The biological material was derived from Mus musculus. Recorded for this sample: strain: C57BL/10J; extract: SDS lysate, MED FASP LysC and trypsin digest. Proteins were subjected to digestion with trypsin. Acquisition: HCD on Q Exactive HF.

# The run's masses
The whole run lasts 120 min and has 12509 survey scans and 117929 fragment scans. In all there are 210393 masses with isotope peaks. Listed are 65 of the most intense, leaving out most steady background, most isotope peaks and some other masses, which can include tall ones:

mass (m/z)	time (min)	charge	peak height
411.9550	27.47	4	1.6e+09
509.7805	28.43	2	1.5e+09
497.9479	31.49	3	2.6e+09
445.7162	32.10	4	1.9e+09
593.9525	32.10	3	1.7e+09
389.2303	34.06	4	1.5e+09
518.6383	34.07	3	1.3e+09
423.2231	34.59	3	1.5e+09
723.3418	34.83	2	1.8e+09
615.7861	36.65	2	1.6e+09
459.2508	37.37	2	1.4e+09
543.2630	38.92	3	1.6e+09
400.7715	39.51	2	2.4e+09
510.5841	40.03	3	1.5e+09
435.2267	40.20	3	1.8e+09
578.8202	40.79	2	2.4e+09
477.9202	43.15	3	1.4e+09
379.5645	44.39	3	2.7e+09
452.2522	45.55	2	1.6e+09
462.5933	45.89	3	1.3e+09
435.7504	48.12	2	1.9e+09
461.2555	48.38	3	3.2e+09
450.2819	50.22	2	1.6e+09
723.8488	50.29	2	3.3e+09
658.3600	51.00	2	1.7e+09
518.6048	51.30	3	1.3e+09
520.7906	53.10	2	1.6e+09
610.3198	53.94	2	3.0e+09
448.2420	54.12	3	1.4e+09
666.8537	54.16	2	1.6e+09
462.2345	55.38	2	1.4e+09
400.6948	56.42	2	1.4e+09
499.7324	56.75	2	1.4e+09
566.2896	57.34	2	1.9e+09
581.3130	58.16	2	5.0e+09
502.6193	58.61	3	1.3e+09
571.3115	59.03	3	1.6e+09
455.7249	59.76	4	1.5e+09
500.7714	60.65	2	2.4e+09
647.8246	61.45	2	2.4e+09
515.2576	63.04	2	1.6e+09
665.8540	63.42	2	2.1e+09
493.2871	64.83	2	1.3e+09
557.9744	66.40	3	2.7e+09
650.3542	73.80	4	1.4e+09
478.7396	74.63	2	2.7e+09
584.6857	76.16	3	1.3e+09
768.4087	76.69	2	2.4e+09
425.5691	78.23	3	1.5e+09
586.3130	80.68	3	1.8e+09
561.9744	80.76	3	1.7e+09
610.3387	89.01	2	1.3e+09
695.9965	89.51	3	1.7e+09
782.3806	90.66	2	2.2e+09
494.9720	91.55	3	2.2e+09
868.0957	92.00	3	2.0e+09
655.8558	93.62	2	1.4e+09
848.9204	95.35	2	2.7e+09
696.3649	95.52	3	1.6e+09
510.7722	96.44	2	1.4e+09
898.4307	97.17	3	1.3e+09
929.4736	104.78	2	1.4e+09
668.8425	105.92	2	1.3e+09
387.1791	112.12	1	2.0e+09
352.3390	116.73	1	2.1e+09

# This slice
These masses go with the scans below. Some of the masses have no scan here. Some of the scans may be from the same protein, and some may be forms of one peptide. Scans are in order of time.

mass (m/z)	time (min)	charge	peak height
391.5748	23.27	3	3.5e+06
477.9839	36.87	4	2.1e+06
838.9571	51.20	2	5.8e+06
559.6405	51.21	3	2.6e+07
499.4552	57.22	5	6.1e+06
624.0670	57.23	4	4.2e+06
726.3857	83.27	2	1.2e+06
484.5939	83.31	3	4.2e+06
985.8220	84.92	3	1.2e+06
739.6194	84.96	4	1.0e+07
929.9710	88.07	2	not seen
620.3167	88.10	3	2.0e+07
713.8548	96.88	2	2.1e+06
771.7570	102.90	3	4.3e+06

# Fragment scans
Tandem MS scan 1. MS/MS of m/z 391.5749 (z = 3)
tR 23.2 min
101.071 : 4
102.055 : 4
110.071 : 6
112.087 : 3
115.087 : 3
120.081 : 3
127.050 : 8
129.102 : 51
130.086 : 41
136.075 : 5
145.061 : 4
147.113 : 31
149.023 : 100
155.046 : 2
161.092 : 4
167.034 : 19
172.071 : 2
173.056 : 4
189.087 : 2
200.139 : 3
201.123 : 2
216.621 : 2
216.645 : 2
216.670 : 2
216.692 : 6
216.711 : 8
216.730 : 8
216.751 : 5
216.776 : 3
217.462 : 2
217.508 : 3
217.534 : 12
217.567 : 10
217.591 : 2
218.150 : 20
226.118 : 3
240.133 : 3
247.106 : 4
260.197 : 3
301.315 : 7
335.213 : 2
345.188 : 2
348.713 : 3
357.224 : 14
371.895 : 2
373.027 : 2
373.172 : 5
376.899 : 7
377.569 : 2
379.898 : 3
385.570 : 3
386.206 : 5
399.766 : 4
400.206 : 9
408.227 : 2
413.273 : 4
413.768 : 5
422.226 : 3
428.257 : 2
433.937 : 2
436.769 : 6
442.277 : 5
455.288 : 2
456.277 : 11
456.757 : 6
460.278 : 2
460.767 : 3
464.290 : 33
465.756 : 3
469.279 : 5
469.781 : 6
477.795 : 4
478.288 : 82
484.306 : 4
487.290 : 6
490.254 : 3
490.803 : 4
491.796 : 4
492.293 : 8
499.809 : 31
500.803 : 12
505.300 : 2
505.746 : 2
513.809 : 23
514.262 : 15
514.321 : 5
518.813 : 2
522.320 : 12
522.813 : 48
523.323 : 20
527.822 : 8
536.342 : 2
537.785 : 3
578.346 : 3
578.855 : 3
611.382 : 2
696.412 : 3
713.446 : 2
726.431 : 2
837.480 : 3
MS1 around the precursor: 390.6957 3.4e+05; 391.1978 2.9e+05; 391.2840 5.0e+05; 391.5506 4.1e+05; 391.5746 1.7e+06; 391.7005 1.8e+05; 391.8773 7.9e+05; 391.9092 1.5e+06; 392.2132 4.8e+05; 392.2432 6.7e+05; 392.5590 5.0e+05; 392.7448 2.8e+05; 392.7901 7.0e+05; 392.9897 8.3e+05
Peak annotations:
y1: 147.113
y2: 218.150
y4: 460.278
y9++: 536.342
b2: 189.087
b3: 345.188
b6: 713.446
b6++: 357.224
b7++: 413.768
b8++: 478.288
b9++: 513.809
y1-H2O: 129.102
y1-NH3: 130.086
y2-H2O: 200.139
y2-NH3: 201.123
y8-NH3++: 484.306
y9-NH3++: 527.822
b6-NH3: 696.412
b6-NH3++: 348.713
b8-H2O++: 469.279
b8-NH3++: 469.781
b9-NH3++: 505.300
a2: 161.092
parent-H2O+++: 385.570
E immonium: 102.055
R-NH3 immonium: 112.087
Call: TSRVLRIEAK (prob. 0.99)
From: Prolyl endopeptidase-like (Prepl, Q8C167)

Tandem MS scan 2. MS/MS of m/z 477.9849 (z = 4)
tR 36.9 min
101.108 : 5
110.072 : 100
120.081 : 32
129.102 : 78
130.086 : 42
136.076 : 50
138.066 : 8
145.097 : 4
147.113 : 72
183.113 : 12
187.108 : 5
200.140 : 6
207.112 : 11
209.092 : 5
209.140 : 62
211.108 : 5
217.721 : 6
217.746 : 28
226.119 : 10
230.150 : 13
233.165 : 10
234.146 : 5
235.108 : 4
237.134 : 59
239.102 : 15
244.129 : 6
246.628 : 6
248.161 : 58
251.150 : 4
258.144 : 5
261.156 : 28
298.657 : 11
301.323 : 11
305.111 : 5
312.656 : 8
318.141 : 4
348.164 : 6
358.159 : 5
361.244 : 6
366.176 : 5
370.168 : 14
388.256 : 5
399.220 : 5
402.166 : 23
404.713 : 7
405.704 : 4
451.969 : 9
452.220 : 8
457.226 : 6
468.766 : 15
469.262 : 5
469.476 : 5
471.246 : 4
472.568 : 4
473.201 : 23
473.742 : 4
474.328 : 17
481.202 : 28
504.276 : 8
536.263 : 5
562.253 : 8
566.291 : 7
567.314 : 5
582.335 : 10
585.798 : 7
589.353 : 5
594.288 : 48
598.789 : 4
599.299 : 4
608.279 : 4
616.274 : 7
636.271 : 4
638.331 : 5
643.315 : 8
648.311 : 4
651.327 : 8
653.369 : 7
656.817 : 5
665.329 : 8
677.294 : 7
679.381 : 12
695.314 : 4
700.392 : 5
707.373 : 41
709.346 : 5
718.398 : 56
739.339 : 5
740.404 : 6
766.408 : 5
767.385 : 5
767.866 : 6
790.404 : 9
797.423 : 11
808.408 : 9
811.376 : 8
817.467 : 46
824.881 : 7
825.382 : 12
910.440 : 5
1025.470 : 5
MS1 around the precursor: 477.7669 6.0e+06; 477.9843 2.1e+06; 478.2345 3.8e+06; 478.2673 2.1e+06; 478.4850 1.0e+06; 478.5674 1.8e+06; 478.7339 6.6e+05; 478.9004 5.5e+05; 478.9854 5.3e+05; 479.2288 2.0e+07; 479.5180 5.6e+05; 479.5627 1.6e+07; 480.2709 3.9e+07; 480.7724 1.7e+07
Peak annotations:
y1: 147.113
y2: 261.156
y9++: 536.263
y10++: 585.798
y11++: 643.315
b4++: 244.129
b5++: 312.656
b6: 739.339
b6++: 370.168
b11++: 665.329
b13++: 767.385
b14++: 824.881
y1-H2O: 129.102
y1-NH3: 130.086
y5-H2O: 562.253
b2-NH3: 211.108
b11-NH3++: 656.817
a2: 200.140
K immonium: 101.108
H immonium: 110.072
F immonium: 120.081
Y immonium: 136.076
b14++ 13C: 825.382
Call: NLRCHDVYRATFGDNK (prob. 0.99)
From: Prolyl endopeptidase-like (Prepl, Q8C167)
Another precursor seems to contribute: HVEDLLTK [z=2] - b2 237.134, y2 248.161, y3 361.244, b3 366.176, y4 474.328, b4 481.202, y5 589.353, b5 594.288, b6 707.373, y6 718.398, y7 817.467

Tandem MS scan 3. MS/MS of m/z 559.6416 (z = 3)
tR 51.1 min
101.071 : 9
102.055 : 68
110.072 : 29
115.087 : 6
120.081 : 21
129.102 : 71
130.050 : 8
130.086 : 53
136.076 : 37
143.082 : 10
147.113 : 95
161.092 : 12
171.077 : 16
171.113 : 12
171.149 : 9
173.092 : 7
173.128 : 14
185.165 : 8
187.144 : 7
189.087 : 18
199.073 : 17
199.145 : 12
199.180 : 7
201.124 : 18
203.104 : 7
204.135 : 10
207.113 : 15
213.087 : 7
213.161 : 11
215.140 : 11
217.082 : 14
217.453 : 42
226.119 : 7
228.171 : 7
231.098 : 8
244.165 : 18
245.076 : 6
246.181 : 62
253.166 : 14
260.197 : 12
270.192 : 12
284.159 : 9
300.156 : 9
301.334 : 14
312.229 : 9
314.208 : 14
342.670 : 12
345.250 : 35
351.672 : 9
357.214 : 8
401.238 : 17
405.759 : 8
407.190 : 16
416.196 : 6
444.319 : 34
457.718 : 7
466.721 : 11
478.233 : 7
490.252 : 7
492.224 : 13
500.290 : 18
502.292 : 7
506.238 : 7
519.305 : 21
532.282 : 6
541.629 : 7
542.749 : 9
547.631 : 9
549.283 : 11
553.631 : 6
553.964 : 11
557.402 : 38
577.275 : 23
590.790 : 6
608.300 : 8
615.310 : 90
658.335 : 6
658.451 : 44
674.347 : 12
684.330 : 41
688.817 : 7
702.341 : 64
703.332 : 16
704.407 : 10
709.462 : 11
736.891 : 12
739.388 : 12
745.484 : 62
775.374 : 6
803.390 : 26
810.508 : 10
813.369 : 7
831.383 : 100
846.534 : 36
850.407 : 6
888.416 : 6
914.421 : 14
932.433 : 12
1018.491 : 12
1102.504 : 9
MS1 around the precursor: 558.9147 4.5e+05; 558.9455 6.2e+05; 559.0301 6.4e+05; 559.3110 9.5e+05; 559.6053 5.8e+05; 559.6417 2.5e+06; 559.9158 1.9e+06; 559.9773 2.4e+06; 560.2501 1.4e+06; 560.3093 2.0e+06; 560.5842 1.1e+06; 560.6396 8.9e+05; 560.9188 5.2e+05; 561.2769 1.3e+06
Peak annotations:
y1: 147.113
y2: 246.181
y3: 345.250
y3++: 173.128
y4: 444.319
y5: 557.402
y6: 658.451
y7: 745.484
y8: 846.534
b2: 270.192
b5: 615.310
b6: 702.341
b6++: 351.672
b7: 831.383
b7++: 416.196
b8: 932.433
b8++: 466.721
y1-H2O: 129.102
y1-NH3: 130.086
y2-H2O: 228.171
b2-NH3: 253.166
b6-H2O: 684.330
b6-H2O++: 342.670
b7-H2O: 813.369
b7-H2O++: 407.190
b8-H2O: 914.421
b8-H2O++: 457.718
b10-H2O: 1102.504
b11-H2O++: 608.300
a6: 674.347
a7: 803.390
parent-H2O+++: 553.631
parent-NH3+++: 553.964
int TS-CO: 161.092
int TS-H2O: 171.077
int VV-CO: 171.149
int LV-CO: 185.165
int TL-CO: 187.144
int TS: 189.087
int SE-H2O: 199.073
int VV: 199.145
int TE-CO: 203.104
int TE-H2O: 213.087
int LV: 213.161
int TL: 215.140
int SE: 217.082
int TE: 231.098
int ED: 245.076
int LVV: 312.229
int TLV: 314.208
int STLV: 401.238
E immonium: 102.055
Call: IRTEDSETSTLVVVK (prob. 0.99)
From: Prolyl endopeptidase-like (Prepl, Q8C167)

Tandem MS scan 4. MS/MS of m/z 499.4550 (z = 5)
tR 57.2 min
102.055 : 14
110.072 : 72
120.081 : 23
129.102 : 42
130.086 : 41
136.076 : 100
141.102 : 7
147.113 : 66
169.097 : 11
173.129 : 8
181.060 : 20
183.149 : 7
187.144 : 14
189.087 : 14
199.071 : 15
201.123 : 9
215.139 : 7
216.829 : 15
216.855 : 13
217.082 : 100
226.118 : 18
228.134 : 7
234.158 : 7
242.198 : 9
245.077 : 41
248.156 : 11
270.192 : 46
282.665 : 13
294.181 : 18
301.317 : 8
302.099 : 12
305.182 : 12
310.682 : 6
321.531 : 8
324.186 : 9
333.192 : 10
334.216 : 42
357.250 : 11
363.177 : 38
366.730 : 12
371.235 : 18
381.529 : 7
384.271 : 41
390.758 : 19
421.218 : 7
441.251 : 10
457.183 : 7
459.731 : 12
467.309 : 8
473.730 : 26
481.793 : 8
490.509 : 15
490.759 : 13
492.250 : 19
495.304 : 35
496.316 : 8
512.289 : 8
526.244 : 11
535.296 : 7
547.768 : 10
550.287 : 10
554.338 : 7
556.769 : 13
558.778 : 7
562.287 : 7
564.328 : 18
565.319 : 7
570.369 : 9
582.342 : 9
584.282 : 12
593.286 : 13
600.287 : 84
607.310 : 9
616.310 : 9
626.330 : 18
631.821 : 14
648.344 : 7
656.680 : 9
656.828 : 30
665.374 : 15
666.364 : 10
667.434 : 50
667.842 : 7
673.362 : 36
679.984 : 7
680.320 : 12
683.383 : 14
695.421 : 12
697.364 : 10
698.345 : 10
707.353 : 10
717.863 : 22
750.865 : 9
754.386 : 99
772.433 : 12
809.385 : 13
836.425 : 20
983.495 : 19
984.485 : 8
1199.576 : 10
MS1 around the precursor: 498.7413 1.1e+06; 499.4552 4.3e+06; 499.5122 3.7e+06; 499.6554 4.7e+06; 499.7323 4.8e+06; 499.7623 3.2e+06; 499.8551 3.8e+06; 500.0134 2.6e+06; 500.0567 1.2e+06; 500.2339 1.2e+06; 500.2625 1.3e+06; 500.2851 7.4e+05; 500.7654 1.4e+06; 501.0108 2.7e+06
Peak annotations:
y1: 147.113
y3: 357.250
y6++: 371.235
y8+++: 324.186
y9++: 550.287
y10++: 631.821
y12++: 717.863
y14+++: 562.287
y17+++: 656.680
b2: 226.118
b3: 363.177
b4: 526.244
b7: 809.385
b8++: 473.730
b11++: 616.310
b17+++: 679.984
y1-H2O: 129.102
y1-NH3: 130.086
b11-H2O++: 607.310
int PSVH: 421.218
E immonium: 102.055
H immonium: 110.072
Y immonium: 136.076
b17+++ 13C: 680.320
Call: PQHYPSVHITAYENDERVPLK (prob. 0.99)
From: Prolyl endopeptidase-like (Prepl, Q8C167)

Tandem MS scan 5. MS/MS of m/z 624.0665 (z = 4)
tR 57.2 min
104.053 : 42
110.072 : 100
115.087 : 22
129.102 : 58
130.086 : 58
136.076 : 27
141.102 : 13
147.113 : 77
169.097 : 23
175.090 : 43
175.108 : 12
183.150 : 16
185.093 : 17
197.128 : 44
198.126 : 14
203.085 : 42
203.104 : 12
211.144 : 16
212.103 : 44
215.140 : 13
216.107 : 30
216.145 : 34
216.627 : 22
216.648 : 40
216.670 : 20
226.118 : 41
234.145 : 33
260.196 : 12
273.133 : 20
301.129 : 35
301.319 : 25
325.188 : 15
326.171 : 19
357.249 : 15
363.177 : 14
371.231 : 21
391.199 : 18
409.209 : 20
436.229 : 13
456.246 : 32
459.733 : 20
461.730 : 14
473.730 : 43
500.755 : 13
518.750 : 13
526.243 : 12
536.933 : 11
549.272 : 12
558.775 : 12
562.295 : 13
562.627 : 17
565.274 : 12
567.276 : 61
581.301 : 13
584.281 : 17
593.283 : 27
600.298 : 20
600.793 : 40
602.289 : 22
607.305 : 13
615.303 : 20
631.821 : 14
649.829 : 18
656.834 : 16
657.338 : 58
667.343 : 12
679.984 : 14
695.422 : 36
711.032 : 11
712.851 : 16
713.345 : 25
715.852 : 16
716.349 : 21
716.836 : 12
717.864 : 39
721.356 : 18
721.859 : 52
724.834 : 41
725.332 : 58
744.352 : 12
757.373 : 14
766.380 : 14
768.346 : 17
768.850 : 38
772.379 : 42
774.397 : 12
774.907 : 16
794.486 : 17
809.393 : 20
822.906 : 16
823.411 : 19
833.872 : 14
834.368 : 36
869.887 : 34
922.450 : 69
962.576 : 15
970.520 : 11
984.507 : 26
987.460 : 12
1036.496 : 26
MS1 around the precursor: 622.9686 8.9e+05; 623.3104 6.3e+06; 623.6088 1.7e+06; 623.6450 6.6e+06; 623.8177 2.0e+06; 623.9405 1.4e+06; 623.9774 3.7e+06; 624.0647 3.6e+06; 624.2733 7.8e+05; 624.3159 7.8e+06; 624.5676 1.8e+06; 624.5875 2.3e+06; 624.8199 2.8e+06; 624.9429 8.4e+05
The same neutral mass as scan 4, in a different charge state and at about the same time. Recurring here: scan 4's b8++, b17+++, y1, y3, y6++, y10++, y12++ and y14+++.
Peak annotations:
y1: 147.113
y2: 260.196
y3: 357.249
y6++: 371.231
y8: 970.520
y10++: 631.821
y11++: 667.343
y12++: 717.864
y13++: 774.397
y14+++: 562.295
y17++: 984.507
y18+++: 711.032
b2: 226.118
b3: 363.177
b4: 526.243
b7: 809.393
b8++: 473.730
b17+++: 679.984
y1-H2O: 129.102
y1-NH3: 130.086
b11-H2O++: 607.305
a2: 198.126
H immonium: 110.072
Y immonium: 136.076
y14+++ 13C: 562.627
Call: PQHYPSVHITAYENDERVPLK (prob. 0.99)
From: Prolyl endopeptidase-like (Prepl, Q8C167)

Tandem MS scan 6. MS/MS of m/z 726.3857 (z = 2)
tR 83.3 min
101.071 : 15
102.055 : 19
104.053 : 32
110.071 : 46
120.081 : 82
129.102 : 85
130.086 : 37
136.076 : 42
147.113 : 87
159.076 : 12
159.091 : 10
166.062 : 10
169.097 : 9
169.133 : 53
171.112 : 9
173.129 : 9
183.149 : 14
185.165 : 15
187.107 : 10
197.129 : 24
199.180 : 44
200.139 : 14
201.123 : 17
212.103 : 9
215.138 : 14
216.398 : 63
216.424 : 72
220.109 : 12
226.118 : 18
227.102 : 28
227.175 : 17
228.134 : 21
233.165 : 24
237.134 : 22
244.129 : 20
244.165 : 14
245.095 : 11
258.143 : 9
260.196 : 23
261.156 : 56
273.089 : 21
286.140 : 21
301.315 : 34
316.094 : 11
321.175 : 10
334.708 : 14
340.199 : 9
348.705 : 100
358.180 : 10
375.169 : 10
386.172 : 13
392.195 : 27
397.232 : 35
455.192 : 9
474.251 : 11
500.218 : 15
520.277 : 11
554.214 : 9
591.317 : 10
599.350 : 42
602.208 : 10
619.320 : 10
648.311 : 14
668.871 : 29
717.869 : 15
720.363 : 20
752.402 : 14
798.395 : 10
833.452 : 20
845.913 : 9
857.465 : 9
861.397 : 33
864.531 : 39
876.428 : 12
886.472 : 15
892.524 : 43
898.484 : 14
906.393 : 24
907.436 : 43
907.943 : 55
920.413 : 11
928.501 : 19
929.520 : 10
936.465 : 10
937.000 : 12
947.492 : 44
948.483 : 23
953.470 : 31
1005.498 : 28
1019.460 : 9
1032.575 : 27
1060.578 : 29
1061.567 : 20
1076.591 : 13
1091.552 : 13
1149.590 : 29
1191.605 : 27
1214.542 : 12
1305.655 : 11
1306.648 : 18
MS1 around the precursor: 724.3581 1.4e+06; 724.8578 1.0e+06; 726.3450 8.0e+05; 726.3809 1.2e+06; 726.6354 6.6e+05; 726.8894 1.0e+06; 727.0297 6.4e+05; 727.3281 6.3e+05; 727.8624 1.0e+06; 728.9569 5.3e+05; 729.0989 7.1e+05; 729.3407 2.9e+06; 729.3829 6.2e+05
Peak annotations:
y1: 147.113
y2: 261.156
y3: 392.195
y11++: 668.871
b5: 619.320
b6: 720.363
b7: 833.452
b8: 947.492
b8++: 474.251
b9: 1060.578
b10: 1191.605
b11: 1305.655
y1-H2O: 129.102
y1-NH3: 130.086
y2-NH3: 244.129
y3-NH3: 375.169
y8-NH3: 929.520
y9-NH3: 1076.591
parent-NH3++: 717.869
M immonium: 104.053
F immonium: 120.081
Call: DSRFLTLNIMNK (prob. 0.99)
From: Prolyl endopeptidase-like (Prepl, Q8C167)

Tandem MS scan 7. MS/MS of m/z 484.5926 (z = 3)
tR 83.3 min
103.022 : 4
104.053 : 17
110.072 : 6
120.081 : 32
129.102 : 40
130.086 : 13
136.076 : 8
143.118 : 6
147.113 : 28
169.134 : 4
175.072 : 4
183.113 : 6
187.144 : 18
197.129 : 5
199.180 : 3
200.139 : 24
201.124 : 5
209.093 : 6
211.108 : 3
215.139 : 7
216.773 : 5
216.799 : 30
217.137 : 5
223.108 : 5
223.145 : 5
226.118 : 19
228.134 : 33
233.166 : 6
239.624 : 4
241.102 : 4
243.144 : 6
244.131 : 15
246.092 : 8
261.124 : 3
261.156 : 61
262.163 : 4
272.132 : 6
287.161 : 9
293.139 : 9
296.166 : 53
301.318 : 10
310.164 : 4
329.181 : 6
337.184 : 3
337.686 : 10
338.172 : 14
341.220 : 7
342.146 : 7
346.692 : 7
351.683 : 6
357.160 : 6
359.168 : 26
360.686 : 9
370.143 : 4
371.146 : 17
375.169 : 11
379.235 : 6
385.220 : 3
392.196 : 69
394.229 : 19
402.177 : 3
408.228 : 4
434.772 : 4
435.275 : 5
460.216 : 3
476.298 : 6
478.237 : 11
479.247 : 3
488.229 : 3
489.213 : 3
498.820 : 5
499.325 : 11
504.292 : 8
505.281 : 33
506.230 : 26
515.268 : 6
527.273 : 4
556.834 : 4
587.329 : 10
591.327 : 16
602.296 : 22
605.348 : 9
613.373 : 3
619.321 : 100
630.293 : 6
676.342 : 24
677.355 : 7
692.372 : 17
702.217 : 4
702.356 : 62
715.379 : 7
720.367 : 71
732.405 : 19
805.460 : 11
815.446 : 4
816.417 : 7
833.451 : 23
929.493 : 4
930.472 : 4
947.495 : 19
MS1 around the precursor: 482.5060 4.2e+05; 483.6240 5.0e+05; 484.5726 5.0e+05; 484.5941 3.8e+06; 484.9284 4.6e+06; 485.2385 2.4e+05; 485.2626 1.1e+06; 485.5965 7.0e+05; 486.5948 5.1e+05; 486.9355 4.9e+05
Same neutral mass as scan 6, at another charge and at about the same time. Recurring here: that scan's b5, b6, b7, b8, y1, y2 and y3.
Peak annotations:
y1: 147.113
y2: 261.156
y3: 392.196
y4: 505.281
y6: 732.405
b3: 359.168
b4: 506.230
b5: 619.321
b5++: 310.164
b6: 720.367
b6++: 360.686
b7: 833.451
b8: 947.495
y1-H2O: 129.102
y1-NH3: 130.086
y2-H2O: 243.144
y2-NH3: 244.131
y3-NH3: 375.169
y6-NH3: 715.379
b4-H2O: 488.229
b4-NH3: 489.213
b5-NH3: 602.296
b6-H2O: 702.356
b6-H2O++: 351.683
b7-H2O: 815.446
b7-NH3: 816.417
b7-H2O++: 408.228
b8-H2O: 929.493
b8-NH3: 930.472
a2: 175.072
a4: 478.237
a5: 591.327
a6: 692.372
a7: 805.460
int LT-CO: 187.144
int LT-H2O: 197.129
int LN-CO: 200.139
int LT: 215.139
int LN: 228.134
int MN: 246.092
int TLN: 329.181
int LNI: 341.220
int SRFL: 504.292
M immonium: 104.053
F immonium: 120.081
Call: DSRFLTLNIMNK (prob. 0.99)
From: Prolyl endopeptidase-like (Prepl, Q8C167)

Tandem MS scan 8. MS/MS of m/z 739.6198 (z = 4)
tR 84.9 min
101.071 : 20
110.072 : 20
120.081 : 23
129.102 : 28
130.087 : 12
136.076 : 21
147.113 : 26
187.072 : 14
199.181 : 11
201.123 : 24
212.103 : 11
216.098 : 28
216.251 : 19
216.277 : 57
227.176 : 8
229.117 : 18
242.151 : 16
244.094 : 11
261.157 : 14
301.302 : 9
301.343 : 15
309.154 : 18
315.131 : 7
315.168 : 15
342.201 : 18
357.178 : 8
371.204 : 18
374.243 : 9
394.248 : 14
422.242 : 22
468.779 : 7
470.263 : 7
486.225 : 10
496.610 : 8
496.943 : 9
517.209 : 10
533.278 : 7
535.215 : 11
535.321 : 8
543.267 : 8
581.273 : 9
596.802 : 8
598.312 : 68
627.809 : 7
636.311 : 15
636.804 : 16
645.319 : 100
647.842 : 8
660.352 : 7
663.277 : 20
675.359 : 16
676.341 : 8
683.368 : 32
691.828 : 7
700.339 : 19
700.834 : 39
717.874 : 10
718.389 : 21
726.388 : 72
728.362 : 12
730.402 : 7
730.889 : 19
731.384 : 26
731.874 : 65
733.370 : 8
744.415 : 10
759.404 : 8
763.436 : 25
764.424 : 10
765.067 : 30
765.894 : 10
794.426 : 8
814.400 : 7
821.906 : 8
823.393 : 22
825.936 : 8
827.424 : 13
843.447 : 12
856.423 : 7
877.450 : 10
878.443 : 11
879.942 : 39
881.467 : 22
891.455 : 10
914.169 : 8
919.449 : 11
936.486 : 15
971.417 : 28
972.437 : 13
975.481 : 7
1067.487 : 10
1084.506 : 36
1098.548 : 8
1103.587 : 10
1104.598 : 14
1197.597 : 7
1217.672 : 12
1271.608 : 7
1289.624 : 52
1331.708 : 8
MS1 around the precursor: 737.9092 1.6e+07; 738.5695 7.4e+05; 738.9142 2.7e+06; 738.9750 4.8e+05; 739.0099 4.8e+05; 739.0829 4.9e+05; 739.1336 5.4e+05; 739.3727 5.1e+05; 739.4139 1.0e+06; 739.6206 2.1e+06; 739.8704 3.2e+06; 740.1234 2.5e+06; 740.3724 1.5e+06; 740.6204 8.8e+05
Peak annotations:
y1: 147.113
y3: 371.204
y4: 486.225
y6: 728.362
y7: 827.424
y12: 1289.624
y12++: 645.319
y14++: 765.894
y15++: 823.393
y16++: 879.942
y17++: 936.486
y21+++: 765.067
b4: 315.131
b6: 535.215
b7: 663.277
b10: 971.417
b11: 1084.506
b12: 1197.597
y1-H2O: 129.102
y1-NH3: 130.087
y12-H2O: 1271.608
y12-H2O++: 636.311
y12-NH3++: 636.804
y13-H2O++: 700.339
y13-NH3++: 700.834
y15-H2O++: 814.400
b6-H2O: 517.209
b11-NH3: 1067.487
a2: 101.071
int PGG: 212.103
int GEG: 244.094
int PPN: 309.154
int ILD: 342.201
int DIQ: 357.178
int PPNI: 422.242
int LDIQ: 470.263
int PPNII: 535.321
H immonium: 110.072
Y immonium: 136.076
Call: GAGEGYQPPNIILDIQPGGNHVIEDSHK (prob. 0.99)
From: Prolyl endopeptidase-like (Prepl, Q8C167)

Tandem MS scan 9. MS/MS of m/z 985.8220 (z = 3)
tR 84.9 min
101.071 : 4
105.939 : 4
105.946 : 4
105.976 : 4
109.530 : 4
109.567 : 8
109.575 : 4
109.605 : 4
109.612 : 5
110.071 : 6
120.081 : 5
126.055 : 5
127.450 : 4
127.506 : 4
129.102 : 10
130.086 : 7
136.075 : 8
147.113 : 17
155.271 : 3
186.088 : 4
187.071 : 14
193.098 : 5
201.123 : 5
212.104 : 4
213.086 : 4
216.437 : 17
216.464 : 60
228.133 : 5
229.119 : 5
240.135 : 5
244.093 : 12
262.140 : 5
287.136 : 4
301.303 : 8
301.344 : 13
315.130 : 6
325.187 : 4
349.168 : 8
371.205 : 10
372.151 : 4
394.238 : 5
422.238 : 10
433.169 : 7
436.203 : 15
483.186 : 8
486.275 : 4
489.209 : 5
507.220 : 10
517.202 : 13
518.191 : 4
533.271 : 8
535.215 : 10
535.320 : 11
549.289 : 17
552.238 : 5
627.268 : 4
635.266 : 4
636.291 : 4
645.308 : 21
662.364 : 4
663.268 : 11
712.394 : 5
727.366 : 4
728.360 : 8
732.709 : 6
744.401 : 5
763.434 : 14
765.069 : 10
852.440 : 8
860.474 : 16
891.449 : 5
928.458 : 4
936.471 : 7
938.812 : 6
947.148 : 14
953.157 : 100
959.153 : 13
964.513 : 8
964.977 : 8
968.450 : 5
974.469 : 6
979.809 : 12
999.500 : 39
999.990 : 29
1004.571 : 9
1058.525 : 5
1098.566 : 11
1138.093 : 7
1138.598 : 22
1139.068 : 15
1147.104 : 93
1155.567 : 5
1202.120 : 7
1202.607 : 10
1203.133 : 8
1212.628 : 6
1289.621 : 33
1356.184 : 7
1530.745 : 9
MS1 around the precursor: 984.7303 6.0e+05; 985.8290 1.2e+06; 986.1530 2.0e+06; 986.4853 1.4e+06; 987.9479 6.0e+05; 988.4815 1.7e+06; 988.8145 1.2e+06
Same neutral mass as scan 8, in a different charge state and at about the same time. Shared peaks include scan 8's b6, b7, y1, y3, y6, y12, y12++ and y17++.
Peak annotations:
y1: 147.113
y3: 371.205
y6: 728.360
y12: 1289.621
y12++: 645.308
y14: 1530.745
y17++: 936.471
y20++: 1098.566
y21++: 1147.104
b3: 186.088
b4: 315.130
b5: 372.151
b6: 535.215
b7: 663.268
y1-H2O: 129.102
y1-NH3: 130.086
y21-H2O++: 1138.093
y21-NH3++: 1138.598
y22-H2O++: 1202.120
y22-NH3++: 1202.607
b6-H2O: 517.202
a2: 101.071
a4: 287.136
a6: 507.220
parent-H2O+++: 979.809
int PGG: 212.104
int GEG: 244.093
int PNI: 325.187
int PPNI: 422.238
int PPNII: 535.320
H immonium: 110.071
Y immonium: 136.075
Call: GAGEGYQPPNIILDIQPGGNHVIEDSHK (prob. 0.90)
From: Prolyl endopeptidase-like (Prepl, Q8C167)

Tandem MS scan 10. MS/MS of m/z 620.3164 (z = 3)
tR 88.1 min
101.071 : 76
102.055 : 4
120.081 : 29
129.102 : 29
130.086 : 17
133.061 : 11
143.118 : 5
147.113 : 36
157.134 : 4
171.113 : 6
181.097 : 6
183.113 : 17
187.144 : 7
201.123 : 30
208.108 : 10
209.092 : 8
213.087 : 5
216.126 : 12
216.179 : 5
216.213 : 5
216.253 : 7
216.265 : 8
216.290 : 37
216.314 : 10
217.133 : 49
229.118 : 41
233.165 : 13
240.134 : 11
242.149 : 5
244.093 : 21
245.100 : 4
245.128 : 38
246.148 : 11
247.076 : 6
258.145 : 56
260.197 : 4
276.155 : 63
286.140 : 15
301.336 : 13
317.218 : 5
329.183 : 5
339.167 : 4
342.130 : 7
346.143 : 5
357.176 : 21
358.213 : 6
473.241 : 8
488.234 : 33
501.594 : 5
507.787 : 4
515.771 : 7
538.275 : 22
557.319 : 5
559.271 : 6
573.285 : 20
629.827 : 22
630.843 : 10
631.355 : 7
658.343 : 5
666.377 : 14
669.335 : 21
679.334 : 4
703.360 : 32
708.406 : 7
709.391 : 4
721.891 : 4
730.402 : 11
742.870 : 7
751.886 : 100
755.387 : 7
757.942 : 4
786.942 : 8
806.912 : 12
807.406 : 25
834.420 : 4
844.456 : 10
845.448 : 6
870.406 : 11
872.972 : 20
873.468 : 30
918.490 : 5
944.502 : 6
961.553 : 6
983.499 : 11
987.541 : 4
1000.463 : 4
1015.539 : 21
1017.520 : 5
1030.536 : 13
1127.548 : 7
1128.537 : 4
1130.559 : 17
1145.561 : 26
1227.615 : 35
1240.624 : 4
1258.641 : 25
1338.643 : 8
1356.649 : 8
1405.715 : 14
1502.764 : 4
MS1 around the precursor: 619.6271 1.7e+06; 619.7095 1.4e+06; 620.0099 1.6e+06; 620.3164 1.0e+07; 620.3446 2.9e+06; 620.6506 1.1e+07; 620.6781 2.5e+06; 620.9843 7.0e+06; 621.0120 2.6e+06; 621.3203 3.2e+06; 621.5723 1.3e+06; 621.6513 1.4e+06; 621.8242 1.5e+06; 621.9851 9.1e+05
Peak annotations:
y1: 147.113
y2: 276.155
y4: 488.234
y5: 559.271
y6: 658.343
y9: 1030.536
y9++: 515.771
y10: 1145.561
y10++: 573.285
y11: 1258.641
y11++: 629.827
y12: 1405.715
y12++: 703.360
y13: 1502.764
y13++: 751.886
y13+++: 501.594
b2: 229.118
b3: 357.176
y1-H2O: 129.102
y1-NH3: 130.086
y2-H2O: 258.145
y10-H2O: 1127.548
y10-NH3: 1128.537
y11-H2O: 1240.624
y14-H2O++: 806.912
y14-NH3++: 807.406
b3-H2O: 339.167
a2: 201.123
a3: 329.183
int VA-CO: 143.118
int VA: 171.113
int PD: 213.087
int PF-CO: 217.133
int DQ: 244.093
int PF: 245.128
int PDE: 342.130
int PFI: 358.213
int PFID: 473.241
Q immonium: 101.071
E immonium: 102.055
F immonium: 120.081
Call: LDQPFIDCIRVAPDEK (prob. 0.99)
From: Prolyl endopeptidase-like (Prepl, Q8C167)

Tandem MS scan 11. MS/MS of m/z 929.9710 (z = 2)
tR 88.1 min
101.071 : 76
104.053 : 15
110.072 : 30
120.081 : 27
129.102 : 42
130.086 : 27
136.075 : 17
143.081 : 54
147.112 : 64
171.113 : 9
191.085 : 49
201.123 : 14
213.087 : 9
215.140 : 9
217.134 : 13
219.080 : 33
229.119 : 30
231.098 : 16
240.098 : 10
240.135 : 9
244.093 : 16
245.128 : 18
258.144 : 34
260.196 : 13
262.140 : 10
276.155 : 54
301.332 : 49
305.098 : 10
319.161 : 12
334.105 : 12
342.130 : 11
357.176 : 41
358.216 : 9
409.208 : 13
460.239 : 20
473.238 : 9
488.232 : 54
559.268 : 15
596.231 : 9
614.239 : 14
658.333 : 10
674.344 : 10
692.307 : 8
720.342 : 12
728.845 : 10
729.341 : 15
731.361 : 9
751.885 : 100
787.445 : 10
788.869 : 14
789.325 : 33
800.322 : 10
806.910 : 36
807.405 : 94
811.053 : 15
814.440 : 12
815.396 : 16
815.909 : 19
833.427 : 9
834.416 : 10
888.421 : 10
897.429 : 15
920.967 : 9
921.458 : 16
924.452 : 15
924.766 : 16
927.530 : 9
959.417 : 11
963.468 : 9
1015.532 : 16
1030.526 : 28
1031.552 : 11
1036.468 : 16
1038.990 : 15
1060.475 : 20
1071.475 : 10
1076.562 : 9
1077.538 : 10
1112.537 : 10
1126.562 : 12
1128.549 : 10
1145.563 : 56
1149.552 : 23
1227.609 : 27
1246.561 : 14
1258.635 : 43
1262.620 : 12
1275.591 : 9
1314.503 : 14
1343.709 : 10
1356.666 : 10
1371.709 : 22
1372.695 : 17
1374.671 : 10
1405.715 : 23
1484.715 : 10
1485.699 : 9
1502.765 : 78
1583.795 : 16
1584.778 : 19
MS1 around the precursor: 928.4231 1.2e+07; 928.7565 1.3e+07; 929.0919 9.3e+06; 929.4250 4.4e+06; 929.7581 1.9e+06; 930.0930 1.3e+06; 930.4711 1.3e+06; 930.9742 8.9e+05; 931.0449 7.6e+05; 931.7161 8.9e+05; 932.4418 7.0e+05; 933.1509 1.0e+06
Same neutral mass as scan 10, in a different charge state and at about the same time. Recurring here: that scan's y5, y6, y9, y10, y11, y12, y13 and y13++.
Peak annotations:
y1: 147.112
y2: 276.155
y4: 488.232
y5: 559.268
y6: 658.333
y7: 814.440
y8: 927.530
y9: 1030.526
y10: 1145.563
y11: 1258.635
y12: 1405.715
y13: 1502.765
y13++: 751.885
y14++: 815.909
b2: 229.119
b3: 357.176
b12: 1371.709
b14: 1583.795
y1-H2O: 129.102
y1-NH3: 130.086
y2-H2O: 258.144
y10-NH3: 1128.549
y14-H2O++: 806.910
y14-NH3++: 807.405
a2: 201.123
a12: 1343.709
parent-H2O++: 920.967
parent-NH3++: 921.458
int VA: 171.113
int PD: 213.087
int PF-CO: 217.134
int DQ: 244.093
int PF: 245.128
int PDE: 342.130
int PFID: 473.238
Q immonium: 101.071
F immonium: 120.081
Call: LDQPFIDCIRVAPDEK (prob. 0.99)
From: Prolyl endopeptidase-like (Prepl, Q8C167)

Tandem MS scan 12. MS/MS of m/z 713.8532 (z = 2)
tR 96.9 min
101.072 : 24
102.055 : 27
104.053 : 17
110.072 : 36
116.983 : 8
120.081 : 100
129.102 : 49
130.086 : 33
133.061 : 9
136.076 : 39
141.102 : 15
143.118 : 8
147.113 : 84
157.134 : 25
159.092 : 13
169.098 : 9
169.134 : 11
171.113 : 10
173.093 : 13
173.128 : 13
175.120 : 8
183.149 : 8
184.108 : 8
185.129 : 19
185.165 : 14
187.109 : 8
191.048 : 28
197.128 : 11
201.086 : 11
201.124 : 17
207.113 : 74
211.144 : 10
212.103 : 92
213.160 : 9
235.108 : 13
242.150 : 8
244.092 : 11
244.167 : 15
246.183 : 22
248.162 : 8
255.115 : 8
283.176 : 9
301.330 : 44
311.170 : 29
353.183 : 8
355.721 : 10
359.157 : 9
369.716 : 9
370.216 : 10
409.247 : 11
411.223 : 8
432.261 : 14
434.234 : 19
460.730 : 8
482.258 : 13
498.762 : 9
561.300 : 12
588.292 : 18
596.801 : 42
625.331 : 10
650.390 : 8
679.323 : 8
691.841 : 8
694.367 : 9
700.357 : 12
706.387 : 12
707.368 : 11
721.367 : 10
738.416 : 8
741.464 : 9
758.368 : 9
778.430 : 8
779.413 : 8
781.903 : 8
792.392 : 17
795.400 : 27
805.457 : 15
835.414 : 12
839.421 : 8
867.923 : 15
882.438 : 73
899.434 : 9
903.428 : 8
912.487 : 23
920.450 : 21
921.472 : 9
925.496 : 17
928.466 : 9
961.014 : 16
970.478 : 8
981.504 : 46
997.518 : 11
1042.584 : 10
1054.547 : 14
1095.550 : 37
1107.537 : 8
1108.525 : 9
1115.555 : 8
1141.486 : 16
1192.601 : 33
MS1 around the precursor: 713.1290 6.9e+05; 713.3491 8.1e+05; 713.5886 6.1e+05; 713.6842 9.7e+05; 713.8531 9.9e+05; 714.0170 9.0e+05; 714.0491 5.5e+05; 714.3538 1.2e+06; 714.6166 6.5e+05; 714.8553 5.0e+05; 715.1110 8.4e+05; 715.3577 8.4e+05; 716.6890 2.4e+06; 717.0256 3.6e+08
Peak annotations:
y1: 147.113
y2: 246.183
y3: 432.261
y4: 561.300
y6: 795.400
y7: 882.438
y8: 981.504
y9: 1095.550
y10: 1192.601
y10++: 596.801
b2: 235.108
y1-H2O: 129.102
y1-NH3: 130.086
y10-NH3++: 588.292
a2: 207.113
int PNV: 311.170
E immonium: 102.055
F immonium: 120.081
W immonium: 159.092
Call: SFPNVSSFEWVK (prob. 0.99)
From: Prolyl endopeptidase-like (Prepl, Q8C167)

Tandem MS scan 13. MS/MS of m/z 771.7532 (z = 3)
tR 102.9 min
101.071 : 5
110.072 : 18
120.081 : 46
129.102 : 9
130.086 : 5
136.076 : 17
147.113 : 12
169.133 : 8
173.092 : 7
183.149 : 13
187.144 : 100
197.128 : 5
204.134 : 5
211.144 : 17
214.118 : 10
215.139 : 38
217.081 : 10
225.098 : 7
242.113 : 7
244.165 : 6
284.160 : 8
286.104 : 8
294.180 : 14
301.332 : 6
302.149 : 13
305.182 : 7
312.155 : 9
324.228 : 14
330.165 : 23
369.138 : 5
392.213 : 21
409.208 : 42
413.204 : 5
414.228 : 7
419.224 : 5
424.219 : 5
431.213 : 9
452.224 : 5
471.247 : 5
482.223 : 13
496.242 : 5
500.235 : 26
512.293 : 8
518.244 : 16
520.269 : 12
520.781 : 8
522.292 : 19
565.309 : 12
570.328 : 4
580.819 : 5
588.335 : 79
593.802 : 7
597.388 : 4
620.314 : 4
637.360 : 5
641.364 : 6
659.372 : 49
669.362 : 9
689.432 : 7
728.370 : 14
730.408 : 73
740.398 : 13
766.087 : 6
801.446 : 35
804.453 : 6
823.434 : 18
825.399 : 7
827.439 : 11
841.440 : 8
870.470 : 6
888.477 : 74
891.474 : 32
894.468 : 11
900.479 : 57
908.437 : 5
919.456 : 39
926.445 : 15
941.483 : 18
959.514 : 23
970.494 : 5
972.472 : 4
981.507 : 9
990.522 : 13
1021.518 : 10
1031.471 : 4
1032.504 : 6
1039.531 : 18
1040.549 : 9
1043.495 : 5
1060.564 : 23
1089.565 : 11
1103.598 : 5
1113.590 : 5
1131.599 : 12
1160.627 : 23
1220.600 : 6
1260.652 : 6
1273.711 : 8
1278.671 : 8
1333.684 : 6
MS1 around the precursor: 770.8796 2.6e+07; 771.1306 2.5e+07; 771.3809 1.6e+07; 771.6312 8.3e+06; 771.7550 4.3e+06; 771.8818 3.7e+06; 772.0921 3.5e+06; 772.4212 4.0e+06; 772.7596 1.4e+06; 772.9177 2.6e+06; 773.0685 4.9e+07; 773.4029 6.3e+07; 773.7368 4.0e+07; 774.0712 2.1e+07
Peak annotations:
y1: 147.113
y6: 689.432
y7: 804.453
y9: 990.522
y10: 1103.598
y11: 1160.627
y11++: 580.819
y12: 1273.711
y12++: 637.360
b2: 225.098
b4: 452.224
b5: 565.309
b6: 728.370
b7: 827.439
b7++: 414.228
b8: 941.483
b8++: 471.247
b9: 1040.549
b9++: 520.781
y1-H2O: 129.102
y1-NH3: 130.086
parent-NH3+++: 766.087
H immonium: 110.072
Y immonium: 136.076
Call: HSNLLYVNVIGLADDSVRSLK (prob. 0.90)
From: Prolyl endopeptidase-like (Prepl, Q8C167)

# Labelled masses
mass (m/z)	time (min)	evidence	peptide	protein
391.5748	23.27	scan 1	TSRVLRIEAK	Prepl
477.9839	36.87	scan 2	NLRCHDVYRATFGDNK	Prepl
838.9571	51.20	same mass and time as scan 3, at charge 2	IRTEDSETSTLVVVK	Prepl
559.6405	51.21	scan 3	IRTEDSETSTLVVVK	Prepl
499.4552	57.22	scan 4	PQHYPSVHITAYENDERVPLK	Prepl
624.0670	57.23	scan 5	PQHYPSVHITAYENDERVPLK	Prepl
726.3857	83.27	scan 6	DSRFLTLNIMNK	Prepl
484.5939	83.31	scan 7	DSRFLTLNIMNK	Prepl
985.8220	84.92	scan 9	GAGEGYQPPNIILDIQPGGNHVIEDSHK	Prepl
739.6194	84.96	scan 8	GAGEGYQPPNIILDIQPGGNHVIEDSHK	Prepl
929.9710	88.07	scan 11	LDQPFIDCIRVAPDEK	Prepl
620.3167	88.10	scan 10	LDQPFIDCIRVAPDEK	Prepl
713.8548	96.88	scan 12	SFPNVSSFEWVK	Prepl
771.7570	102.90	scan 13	HSNLLYVNVIGLADDSVRSLK	Prepl

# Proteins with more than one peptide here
- Scans 1, 2, 3, 4, 5, 6, 7, 8, 9, 10, 11, 12 and 13: 9 peptides of Prolyl endopeptidase-like (Prepl, Q8C167). These scans cover residues 151-166, 172-186, 196-207, 222-237, 259-270, 363-383, 438-447, 629-649 and 668-695 of its 725 residues.